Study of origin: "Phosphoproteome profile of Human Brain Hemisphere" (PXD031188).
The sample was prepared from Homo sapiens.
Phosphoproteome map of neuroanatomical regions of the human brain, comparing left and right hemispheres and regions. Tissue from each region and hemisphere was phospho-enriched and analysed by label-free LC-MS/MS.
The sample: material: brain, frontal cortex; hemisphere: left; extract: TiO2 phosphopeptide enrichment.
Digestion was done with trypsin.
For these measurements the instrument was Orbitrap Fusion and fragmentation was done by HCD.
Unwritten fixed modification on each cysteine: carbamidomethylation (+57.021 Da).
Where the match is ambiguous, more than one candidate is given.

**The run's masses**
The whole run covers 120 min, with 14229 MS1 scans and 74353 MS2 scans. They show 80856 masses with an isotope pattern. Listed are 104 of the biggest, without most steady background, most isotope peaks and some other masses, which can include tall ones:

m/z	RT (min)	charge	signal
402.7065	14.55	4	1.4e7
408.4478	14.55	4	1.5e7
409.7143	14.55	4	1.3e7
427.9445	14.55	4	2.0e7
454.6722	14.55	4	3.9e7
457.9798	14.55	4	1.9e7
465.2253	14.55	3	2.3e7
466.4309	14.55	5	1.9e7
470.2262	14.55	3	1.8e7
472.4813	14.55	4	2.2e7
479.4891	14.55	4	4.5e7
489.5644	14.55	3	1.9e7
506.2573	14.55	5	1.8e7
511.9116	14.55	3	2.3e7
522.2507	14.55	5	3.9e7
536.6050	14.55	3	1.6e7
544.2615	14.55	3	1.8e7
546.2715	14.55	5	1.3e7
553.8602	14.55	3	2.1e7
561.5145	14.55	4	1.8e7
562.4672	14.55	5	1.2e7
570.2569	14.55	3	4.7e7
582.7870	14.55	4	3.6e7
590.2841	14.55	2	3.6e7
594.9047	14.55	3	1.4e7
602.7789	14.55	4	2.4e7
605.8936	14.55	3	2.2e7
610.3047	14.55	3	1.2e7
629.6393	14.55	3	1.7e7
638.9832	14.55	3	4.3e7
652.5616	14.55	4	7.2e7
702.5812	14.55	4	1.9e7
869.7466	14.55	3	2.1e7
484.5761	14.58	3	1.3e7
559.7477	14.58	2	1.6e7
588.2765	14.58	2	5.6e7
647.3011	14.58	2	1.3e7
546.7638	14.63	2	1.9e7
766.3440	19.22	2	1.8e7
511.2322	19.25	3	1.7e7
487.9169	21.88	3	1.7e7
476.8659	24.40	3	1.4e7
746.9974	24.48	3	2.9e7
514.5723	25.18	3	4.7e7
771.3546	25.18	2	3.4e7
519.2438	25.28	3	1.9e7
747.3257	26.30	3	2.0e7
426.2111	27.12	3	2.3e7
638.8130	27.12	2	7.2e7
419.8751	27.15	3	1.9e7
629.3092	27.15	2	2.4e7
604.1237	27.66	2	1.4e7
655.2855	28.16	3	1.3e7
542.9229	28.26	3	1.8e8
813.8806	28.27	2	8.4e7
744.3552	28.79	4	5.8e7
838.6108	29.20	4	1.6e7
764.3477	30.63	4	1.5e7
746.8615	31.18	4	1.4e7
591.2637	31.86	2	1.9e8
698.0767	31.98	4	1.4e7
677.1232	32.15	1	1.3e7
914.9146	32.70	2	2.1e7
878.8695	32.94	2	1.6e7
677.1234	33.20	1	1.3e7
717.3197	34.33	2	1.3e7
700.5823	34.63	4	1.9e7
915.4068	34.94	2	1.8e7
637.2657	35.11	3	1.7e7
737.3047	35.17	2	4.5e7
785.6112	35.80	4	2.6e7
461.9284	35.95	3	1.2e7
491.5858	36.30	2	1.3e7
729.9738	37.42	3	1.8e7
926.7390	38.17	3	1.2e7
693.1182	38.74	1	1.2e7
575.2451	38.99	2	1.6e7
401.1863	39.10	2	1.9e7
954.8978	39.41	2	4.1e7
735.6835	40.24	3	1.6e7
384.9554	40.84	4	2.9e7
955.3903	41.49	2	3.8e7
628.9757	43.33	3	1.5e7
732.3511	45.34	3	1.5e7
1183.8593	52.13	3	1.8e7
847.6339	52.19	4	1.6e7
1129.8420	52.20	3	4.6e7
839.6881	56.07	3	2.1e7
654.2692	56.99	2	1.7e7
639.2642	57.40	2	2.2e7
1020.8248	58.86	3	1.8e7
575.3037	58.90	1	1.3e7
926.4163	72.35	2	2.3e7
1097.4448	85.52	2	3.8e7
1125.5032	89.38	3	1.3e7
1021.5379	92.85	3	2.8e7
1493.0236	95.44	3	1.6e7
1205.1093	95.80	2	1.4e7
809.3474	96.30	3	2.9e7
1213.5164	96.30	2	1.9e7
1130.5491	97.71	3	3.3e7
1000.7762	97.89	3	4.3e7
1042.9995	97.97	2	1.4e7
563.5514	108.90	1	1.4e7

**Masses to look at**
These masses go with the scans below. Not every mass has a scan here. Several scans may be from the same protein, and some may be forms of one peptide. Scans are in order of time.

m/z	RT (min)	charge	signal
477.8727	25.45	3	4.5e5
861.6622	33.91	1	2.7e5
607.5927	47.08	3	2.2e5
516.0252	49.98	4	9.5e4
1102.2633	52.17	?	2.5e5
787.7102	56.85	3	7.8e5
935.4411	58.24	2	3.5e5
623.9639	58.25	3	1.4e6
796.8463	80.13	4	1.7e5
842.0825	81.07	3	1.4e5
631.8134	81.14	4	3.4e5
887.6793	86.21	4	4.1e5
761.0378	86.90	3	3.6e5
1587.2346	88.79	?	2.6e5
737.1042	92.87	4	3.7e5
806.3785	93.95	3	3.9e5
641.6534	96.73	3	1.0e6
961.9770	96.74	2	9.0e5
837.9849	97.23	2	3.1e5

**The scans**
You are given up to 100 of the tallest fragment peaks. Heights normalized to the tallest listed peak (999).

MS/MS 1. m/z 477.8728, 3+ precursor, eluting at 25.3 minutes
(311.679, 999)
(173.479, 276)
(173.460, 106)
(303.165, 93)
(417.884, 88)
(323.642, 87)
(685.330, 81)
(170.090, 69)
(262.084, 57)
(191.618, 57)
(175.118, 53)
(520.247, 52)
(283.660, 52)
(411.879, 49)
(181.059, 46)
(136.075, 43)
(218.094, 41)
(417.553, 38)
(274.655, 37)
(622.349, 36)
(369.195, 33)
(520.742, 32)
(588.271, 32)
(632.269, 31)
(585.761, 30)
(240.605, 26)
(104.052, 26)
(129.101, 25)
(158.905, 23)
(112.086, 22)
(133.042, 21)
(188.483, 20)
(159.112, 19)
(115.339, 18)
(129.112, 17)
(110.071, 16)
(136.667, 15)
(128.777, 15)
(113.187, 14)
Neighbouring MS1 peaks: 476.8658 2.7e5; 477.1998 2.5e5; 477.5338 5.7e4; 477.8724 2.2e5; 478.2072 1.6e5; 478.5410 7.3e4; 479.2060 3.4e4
Candidate: NM[Oxidation]MAACDPRHGR
Assignment confidence: 90%
Next best: none close
Source protein: Tubulin beta-4A chain (TUBB4A, P04350) (or a close relative)
Peak identities: 175.12: y1 +R, 369.20: y3 +HG, 622.35: y5 +PR, 311.68: y5^2, 520.25: y9^2, 585.76: y10^2 +M, 262.08: b2 +NM[Oxidation], 303.17: y5-NH3^2, 104.05: immonium M, 110.07: immonium H, 112.09: immonium R-NH3, 129.11: immonium R, 133.04: immonium C(cam)

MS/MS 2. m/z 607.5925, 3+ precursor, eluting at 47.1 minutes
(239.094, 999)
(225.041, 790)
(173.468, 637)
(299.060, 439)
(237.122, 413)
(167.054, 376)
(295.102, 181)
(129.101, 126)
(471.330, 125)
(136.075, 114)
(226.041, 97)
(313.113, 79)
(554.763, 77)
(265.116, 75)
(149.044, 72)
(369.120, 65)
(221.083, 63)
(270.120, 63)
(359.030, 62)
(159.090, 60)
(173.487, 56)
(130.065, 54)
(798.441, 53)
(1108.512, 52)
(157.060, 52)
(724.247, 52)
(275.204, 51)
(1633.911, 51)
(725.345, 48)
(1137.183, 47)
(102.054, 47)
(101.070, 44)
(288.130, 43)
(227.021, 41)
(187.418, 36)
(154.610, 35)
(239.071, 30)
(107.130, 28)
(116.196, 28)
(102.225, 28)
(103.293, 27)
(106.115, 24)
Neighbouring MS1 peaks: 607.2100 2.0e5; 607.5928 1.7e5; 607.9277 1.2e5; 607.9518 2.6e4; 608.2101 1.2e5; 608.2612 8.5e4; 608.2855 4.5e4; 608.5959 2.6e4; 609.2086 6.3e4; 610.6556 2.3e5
Candidate: TYEWS[Phospho]SEEEEPVKK
Assignment confidence: 35%
Next best: TYEWSS[Phospho]EEEEPVKK (20%)
Source protein: Atlastin-1 (ATL1, Q8WXF7), if the peptide is right
Peak identities (top candidate): 275.20: y2 +KK, 471.33: y4 +PV, 265.12: b2 +TY, 129.10: y1-H2O, 237.12: a2, 102.05: immonium E, 136.08: immonium Y, 159.09: immonium W

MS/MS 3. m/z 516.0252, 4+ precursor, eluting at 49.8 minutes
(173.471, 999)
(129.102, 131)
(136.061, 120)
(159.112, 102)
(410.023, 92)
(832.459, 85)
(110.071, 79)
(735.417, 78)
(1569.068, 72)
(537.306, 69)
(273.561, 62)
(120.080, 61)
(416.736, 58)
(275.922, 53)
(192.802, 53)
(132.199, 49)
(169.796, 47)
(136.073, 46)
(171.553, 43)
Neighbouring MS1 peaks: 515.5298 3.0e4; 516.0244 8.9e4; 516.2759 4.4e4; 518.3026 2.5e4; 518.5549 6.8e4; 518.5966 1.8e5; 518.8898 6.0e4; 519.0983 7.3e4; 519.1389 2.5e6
Candidate: SVHSLISDFKDPPTAKYR
Assignment confidence: 60%
Next best: none close
Source protein: Syntaxin-binding protein 1 (STXBP1, P61764), if the peptide is right
Peak identities: 537.31: y4, 735.42: y6 +PT, 832.46: y7 +P, 416.74: y7^2, 159.11: a2, 110.07: immonium H, 120.08: immonium F, 136.07: immonium Y

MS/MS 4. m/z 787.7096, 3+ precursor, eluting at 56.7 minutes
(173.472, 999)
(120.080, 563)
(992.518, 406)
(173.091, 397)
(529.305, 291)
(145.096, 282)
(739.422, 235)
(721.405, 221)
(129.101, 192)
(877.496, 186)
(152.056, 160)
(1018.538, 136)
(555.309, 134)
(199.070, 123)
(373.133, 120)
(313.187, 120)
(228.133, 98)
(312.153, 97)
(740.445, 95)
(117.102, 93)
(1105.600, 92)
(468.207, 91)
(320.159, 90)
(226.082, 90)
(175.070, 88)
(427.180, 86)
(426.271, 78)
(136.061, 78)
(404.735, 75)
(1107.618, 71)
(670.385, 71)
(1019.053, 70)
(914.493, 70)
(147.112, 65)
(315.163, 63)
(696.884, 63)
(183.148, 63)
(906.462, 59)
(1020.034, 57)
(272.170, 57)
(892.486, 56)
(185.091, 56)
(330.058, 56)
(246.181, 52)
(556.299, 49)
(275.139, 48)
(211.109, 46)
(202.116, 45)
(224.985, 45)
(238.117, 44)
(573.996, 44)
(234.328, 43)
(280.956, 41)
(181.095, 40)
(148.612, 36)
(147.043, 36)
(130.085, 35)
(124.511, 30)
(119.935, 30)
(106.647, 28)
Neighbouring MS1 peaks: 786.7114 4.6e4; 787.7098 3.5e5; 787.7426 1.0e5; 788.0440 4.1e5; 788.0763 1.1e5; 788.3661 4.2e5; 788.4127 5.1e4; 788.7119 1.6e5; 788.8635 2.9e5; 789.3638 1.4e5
Candidate: TAFPSKLETT[Phospho]PTTS[Phospho]PLPERK
Assignment confidence: 50%
Next best: TAFPS[Phospho]KLETTPTTS[Phospho]PLPERK (20%); TAFPSKLET[Phospho]TPTTS[Phospho]PLPERK (15%)
Source protein: Leucine-rich repeat-containing protein 7 (LRRC7, Q96NW7), if the peptide is right
Peak identities (top candidate): 147.11: y1 +K, 529.31: y4 +PER, 173.09: b2 +TA, 320.16: b3 +F, 129.10: y1-H2O, 130.09: y1-NH3, 313.19: y5-NH3^2, 404.74: y7-H3PO4^2, 1107.62: y10-H3PO4, 145.10: a2, 426.27: internal PSKL, 555.31: internal PSKLE, 120.08: immonium F

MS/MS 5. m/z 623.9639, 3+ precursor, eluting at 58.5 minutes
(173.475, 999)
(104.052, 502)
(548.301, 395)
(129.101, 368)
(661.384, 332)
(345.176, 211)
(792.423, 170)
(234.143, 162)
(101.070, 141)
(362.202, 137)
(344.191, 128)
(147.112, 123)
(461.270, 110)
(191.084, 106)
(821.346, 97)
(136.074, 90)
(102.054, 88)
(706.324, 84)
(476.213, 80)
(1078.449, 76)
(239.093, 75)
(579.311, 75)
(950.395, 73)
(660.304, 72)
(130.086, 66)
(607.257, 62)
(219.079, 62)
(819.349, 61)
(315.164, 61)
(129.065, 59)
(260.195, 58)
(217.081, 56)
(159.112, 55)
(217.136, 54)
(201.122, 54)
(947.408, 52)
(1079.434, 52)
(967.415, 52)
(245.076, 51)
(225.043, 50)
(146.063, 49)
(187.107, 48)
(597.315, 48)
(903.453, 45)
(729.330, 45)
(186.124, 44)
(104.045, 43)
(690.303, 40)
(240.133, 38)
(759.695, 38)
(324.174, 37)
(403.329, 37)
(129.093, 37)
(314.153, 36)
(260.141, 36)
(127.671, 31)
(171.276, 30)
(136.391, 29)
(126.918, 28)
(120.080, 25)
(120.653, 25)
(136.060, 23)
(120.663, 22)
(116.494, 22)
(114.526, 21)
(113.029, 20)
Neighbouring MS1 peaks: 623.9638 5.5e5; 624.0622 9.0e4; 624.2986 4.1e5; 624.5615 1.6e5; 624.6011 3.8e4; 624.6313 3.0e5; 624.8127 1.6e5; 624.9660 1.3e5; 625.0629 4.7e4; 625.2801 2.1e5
Candidate: MSMKEVDEQMLSVQSK
Assignment confidence: 99%
Next best: none close
Source protein: Tubulin beta-4A chain (TUBB4A, P04350)
Peak identities: 147.11: y1 +K, 234.14: y2 +S, 362.20: y3 +Q, 461.27: y4 +V, 548.30: y5 +S, 661.38: y6 +L, 792.42: y7 +M, 219.08: b2 +MS, 607.26: b5 +MKE, 706.32: b6 +V, 821.35: b7 +D, 950.40: b8 +E, 1078.45: b9 +Q, 129.10: y1-H2O, 130.09: y1-NH3, 344.19: y3-H2O, 345.18: y3-NH3, 903.45: y8-NH3, 191.08: a2, 159.11: internal SV-CO, 187.11: internal SV, 201.12: internal LS, 217.08: internal DE-CO, 245.08: internal DE, 260.14: internal MK, 315.16: internal SVQ, 476.21: internal SMKE, 101.07: immonium Q, 102.05: immonium E, 104.05: immonium M

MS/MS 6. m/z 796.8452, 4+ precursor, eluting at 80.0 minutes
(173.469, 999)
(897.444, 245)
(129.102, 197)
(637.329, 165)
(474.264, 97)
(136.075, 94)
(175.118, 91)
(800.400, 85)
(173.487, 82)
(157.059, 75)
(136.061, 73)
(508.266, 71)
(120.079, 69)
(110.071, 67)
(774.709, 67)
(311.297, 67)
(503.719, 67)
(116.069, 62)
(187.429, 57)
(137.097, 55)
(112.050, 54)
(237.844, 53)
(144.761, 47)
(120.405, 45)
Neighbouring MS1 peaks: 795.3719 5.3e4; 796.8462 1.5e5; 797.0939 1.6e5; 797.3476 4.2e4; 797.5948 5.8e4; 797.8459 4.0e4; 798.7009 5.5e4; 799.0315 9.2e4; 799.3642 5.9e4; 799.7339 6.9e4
Candidate: S[Phospho]DDSKSSS[Phospho]PELVTHLKWDDPYYDIAR
Assignment confidence: 10%
Next best: SDDS[Phospho]KSSS[Phospho]PELVTHLKWDDPYYDIAR (10%); SDDSKSS[Phospho]S[Phospho]PELVTHLKWDDPYYDIAR (5%); SDDSKS[Phospho]SS[Phospho]PELVTHLKWDDPYYDIAR (5%)
Source protein: Rho GTPase-activating protein 1 (ARHGAP1, Q07960), if the peptide is right
Peak identities (top candidate): 175.12: y1 +R, 474.26: y4 +DIA, 637.33: y5 +Y, 800.40: y6 +Y, 897.44: y7 +P, 110.07: immonium H, 136.08: immonium Y

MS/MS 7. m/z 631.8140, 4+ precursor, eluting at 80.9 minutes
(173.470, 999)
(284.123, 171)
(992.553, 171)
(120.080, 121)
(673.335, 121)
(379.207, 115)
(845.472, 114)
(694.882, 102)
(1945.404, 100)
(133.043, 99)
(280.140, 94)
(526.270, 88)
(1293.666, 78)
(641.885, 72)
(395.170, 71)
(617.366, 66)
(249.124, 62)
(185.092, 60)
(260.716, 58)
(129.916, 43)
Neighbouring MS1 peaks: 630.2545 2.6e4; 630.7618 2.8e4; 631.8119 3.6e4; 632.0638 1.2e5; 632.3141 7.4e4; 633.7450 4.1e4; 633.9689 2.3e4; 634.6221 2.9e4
Candidate: AAHVFFTDSCPDALFNELVKSR
Assignment confidence: 90%
Next best: none close
Source protein: Syntaxin-binding protein 1 (STXBP1, P61764)
Peak identities: 845.47: y7, 992.55: y8 +F, 694.88: y12^2, 280.14: b3 +AAH, 379.21: b4 +V, 526.27: b5 +F, 673.34: b6 +F, 284.12: internal PDA, 120.08: immonium F, 133.04: immonium C(cam)

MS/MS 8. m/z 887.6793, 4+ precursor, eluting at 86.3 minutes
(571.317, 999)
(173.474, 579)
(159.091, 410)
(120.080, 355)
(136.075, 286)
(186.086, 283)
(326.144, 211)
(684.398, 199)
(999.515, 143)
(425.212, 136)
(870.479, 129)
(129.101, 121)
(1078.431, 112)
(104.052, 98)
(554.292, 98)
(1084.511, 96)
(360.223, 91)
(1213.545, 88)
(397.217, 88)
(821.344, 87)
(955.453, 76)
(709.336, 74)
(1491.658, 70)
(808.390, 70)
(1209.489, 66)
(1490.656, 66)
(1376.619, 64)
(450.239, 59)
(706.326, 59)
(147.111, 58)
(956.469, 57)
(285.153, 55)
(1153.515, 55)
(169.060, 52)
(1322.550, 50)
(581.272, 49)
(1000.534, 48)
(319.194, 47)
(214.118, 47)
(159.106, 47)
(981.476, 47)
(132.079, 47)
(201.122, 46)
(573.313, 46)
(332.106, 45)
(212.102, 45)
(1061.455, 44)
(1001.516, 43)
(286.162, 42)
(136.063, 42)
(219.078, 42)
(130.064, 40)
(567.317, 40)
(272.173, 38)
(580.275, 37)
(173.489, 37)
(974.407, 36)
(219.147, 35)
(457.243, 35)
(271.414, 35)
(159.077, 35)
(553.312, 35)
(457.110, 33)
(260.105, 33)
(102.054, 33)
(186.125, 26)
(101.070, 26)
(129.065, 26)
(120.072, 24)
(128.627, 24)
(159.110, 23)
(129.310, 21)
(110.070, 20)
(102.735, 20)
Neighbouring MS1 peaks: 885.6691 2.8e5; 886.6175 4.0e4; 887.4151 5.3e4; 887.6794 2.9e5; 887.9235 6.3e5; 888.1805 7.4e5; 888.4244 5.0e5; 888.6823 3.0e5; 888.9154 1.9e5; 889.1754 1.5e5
Against scan 5, the neutral mass is about 1677.82 Da heavier. Shared peaks include scan 5's b2, b6, b7, b9 and y1.
Candidate: MSMKEVDEQMLSVQSKNSSYFVEWIPNNVK
Assignment confidence: 90%
Next best: none close
Source protein: Tubulin beta-4A chain (TUBB4A, P04350)
Peak identities: 147.11: y1 +K, 360.22: y3 +NV, 571.32: y5 +PN, 286.16: y5^2, 684.40: y6 +I, 870.48: y7 +W, 999.52: y8 +E, 956.47: y16^2, 219.08: b2 +MS, 706.33: b6, 821.34: b7 +D, 1078.43: b9 +EQ, 1209.49: b10 +M, 1322.55: b11 +L, 955.45: b24^3, 129.10: y1-H2O, 457.24: y4-NH3, 554.29: y5-NH3, 332.11: b3-H2O, 1490.66: b13-H2O, 1491.66: b13-NH3, 201.12: internal LS, 212.10: internal PN, 214.12: internal NV, 260.11: internal QM, 326.14: internal PNN, 425.21: internal PNNV, 101.07: immonium Q, 102.05: immonium E, 104.05: immonium M, 120.08: immonium F, 136.08: immonium Y, 159.09: immonium W

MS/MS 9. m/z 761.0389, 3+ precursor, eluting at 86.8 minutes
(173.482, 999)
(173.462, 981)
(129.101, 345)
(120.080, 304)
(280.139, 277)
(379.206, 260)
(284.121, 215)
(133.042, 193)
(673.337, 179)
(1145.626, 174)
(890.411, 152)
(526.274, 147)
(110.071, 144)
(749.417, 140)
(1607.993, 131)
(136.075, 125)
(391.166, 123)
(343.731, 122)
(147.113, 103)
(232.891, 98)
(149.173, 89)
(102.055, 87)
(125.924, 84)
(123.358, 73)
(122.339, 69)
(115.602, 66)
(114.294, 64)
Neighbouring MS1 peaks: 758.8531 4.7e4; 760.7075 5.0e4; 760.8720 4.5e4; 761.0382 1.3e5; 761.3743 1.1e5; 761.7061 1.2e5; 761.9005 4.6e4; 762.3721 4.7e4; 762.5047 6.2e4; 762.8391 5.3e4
Compared with scan 7, the neutral mass is about 243.13 Da lighter. Shared peaks include that scan's b3, b4, b5 and b6. Shifted by that mass: scan 7's y8 to 749.42 (y6 here).
Candidate: AAHVFFTDSCPDALFNELVK
Assignment confidence: 90%
Next best: none close
Source protein: Syntaxin-binding protein 1 (STXBP1, P61764)
Peak identities: 147.11: y1 +K, 749.42: y6, 1145.63: y10, 280.14: b3 +AAH, 379.21: b4 +V, 526.27: b5 +F, 673.34: b6 +F, 129.10: y1-H2O, 284.12: internal PDA, 102.06: immonium E, 110.07: immonium H, 120.08: immonium F, 133.04: immonium C(cam)

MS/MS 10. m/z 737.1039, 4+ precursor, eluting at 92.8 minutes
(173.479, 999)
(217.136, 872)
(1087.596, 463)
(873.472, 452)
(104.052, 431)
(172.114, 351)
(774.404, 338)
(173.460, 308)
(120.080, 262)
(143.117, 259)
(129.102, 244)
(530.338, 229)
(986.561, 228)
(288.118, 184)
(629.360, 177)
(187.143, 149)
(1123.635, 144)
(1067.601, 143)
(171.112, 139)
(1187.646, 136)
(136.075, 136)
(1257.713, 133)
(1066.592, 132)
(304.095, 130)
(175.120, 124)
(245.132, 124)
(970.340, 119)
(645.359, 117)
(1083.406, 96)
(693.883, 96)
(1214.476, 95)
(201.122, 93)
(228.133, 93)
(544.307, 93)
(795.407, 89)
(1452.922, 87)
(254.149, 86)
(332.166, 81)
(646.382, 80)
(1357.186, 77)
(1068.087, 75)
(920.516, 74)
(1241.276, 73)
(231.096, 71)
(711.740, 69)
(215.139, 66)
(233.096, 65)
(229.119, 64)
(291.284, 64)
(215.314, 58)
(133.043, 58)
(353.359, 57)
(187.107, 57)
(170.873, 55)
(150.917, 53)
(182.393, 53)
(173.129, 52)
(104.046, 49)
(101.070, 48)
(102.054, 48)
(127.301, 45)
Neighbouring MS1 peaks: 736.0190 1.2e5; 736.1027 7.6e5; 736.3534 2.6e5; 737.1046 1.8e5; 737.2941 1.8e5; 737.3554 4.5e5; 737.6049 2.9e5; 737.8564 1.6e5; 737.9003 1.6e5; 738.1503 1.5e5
Candidate: MLSSCCKMTDIMTEGITIVEDINKR
Assignment confidence: 99%
Next best: none close
Source protein: Syntaxin-binding protein 1 (STXBP1, P61764)
Peak identities: 175.12: y1 +R, 530.34: y4 +INK, 645.36: y5 +D, 774.40: y6 +E, 873.47: y7 +V, 986.56: y8 +I, 1087.60: y9 +T, 544.31: y9^2, 1257.71: y11 +GI, 629.36: y11^2, 693.88: y12^2 +E, 245.13: b2 +ML, 332.17: b3 +S, 1214.48: b10, 217.14: a2, 143.12: internal GI-CO, 171.11: internal GI, 173.13: internal LS-CO, 187.14: internal IT-CO, 201.12: internal LS, 215.14: internal IT, 228.13: internal IN, 229.12: internal DI, 231.10: internal TE, 233.10: internal MT, 288.12: internal TEG, 102.05: immonium E, 104.05: immonium M, 133.04: immonium C(cam)

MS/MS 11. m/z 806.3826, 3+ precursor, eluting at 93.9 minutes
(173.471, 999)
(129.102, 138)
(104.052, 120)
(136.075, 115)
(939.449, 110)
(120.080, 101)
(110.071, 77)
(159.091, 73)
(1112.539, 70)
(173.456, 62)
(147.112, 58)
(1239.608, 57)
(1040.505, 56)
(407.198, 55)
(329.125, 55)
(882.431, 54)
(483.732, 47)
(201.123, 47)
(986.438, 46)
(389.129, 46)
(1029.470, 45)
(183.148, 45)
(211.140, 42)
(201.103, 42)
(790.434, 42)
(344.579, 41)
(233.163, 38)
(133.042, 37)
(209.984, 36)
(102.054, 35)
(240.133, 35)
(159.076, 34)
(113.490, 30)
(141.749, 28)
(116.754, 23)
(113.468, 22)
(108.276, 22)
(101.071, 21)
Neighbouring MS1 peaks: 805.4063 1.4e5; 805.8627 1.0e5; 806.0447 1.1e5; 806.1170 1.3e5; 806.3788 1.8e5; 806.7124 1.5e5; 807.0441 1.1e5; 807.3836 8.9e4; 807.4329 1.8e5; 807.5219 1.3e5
Candidate: ISGLSSFGIELGFFVEEYAGS[Phospho]K
Assignment confidence: 20%
Next best: ISGLSS[Phospho]FGIELGFFVEEYAGSK (15%); ISGLS[Phospho]SFGIELGFFVEEYAGSK (15%); VSCLGVTDDGMAVATGSWDSFLK isolated at M+1 (10%)
Source protein: Helicase POLQ-like (HELQ, Q8TDG4), if the peptide is right
Peak identities (top candidate): 147.11: y1 +K, 201.12: b2 +IS, 129.10: y1-H2O, 240.13: b3-H2O, 102.05: immonium E, 120.08: immonium F, 136.08: immonium Y

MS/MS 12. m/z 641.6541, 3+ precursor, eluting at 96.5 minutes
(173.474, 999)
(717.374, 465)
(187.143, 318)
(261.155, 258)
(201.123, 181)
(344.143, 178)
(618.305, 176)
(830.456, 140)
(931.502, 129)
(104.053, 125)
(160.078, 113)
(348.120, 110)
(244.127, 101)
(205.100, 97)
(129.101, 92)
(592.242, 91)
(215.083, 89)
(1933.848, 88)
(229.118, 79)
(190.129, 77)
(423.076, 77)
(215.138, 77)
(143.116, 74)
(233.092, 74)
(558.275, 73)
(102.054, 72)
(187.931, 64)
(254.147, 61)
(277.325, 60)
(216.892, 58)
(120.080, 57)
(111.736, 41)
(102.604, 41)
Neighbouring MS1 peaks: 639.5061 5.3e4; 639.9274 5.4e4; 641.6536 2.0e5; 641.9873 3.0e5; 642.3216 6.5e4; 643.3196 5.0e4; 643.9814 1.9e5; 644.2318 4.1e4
Candidate: MTDIMTEGITIVEDINK
Assignment confidence: 99%
Next best: none close
Source protein: Syntaxin-binding protein 1 (STXBP1, P61764)
Peak identities: 261.16: y2 +NK, 618.31: y5 +EDI, 717.37: y6 +V, 830.46: y7 +I, 931.50: y8 +T, 233.09: b2 +MT, 348.12: b3 +D, 592.24: b5 +IM, 129.10: y1-H2O, 244.13: y2-NH3, 215.08: b2-H2O, 205.10: a2, 344.14: internal VED, 102.05: immonium E, 104.05: immonium M

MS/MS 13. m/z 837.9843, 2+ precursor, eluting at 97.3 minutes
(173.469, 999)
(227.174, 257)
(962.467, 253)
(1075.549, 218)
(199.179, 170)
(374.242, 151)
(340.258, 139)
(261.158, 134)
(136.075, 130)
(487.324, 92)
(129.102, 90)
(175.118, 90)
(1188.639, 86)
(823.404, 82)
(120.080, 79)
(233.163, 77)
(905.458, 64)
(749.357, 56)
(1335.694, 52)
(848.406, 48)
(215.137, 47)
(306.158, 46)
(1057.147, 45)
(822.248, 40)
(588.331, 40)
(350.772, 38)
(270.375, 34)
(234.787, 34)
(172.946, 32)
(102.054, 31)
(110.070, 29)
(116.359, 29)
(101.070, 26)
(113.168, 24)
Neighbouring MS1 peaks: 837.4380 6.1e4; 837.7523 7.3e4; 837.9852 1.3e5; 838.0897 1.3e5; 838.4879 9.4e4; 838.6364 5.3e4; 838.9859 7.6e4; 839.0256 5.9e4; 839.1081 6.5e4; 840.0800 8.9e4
Candidate: LIIFILGGVSLNEMR
Assignment confidence: 99%
Next best: none close
Source protein: Syntaxin-binding protein 1 (STXBP1, P61764)
Peak identities: 175.12: y1 +R, 306.16: y2 +M, 749.36: y6, 962.47: y9 +GGV, 1075.55: y10 +L, 1188.64: y11 +I, 1335.69: y12 +F, 227.17: b2 +LI, 340.26: b3 +I, 487.32: b4 +F, 199.18: a2, 233.16: internal IF-CO, 261.16: internal IF, 374.24: internal IIF, 102.05: immonium E, 120.08: immonium F

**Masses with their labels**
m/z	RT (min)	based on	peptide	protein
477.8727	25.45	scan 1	NM[Oxidation]MAACDPRHGR	TUBB4A (or a close relative)
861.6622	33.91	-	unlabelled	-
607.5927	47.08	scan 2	TYEWS[Phospho]SEEEEPVKK (only a guess)	ATL1, if the peptide is right
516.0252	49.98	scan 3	SVHSLISDFKDPPTAKYR (uncertain)	STXBP1, if the peptide is right
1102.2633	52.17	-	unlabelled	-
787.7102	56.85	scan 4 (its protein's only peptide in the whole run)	TAFPSKLETT[Phospho]PTTS[Phospho]PLPERK (only a guess)	LRRC7, if the peptide is right (rests on one peptide)
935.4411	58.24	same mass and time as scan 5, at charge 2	MSMKEVDEQMLSVQSK	TUBB4A
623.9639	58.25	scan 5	MSMKEVDEQMLSVQSK	TUBB4A
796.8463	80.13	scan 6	S[Phospho]DDSKSSS[Phospho]PELVTHLKWDDPYYDIAR (only a guess)	ARHGAP1, if the peptide is right
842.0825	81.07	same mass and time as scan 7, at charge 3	AAHVFFTDSCPDALFNELVKSR	STXBP1
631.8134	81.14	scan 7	AAHVFFTDSCPDALFNELVKSR	STXBP1
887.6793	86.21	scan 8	MSMKEVDEQMLSVQSKNSSYFVEWIPNNVK	TUBB4A
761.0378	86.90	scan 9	AAHVFFTDSCPDALFNELVK	STXBP1
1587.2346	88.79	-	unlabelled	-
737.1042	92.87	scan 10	MLSSCCKMTDIMTEGITIVEDINKR	STXBP1
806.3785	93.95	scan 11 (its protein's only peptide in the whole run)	ISGLSSFGIELGFFVEEYAGS[Phospho]K (only a guess)	HELQ, if the peptide is right (rests on one peptide)
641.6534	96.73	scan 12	MTDIMTEGITIVEDINK	STXBP1
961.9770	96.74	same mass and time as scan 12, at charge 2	MTDIMTEGITIVEDINK	STXBP1
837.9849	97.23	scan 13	LIIFILGGVSLNEMR	STXBP1

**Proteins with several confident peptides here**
- Scans 1, 5 and 8: 3 peptides of Tubulin beta-4A chain (TUBB4A, P04350). These scans cover residues 298-309 and 321-350 of its 444 residues. 1 of the peptides could also come from a close relative.
- Scans 7, 9, 10, 12 and 13: 5 peptides of Syntaxin-binding protein 1 (STXBP1, P61764). These scans cover residues 40-64, 101-122 and 537-551 of its 594 residues. Scan 3 may belong here too.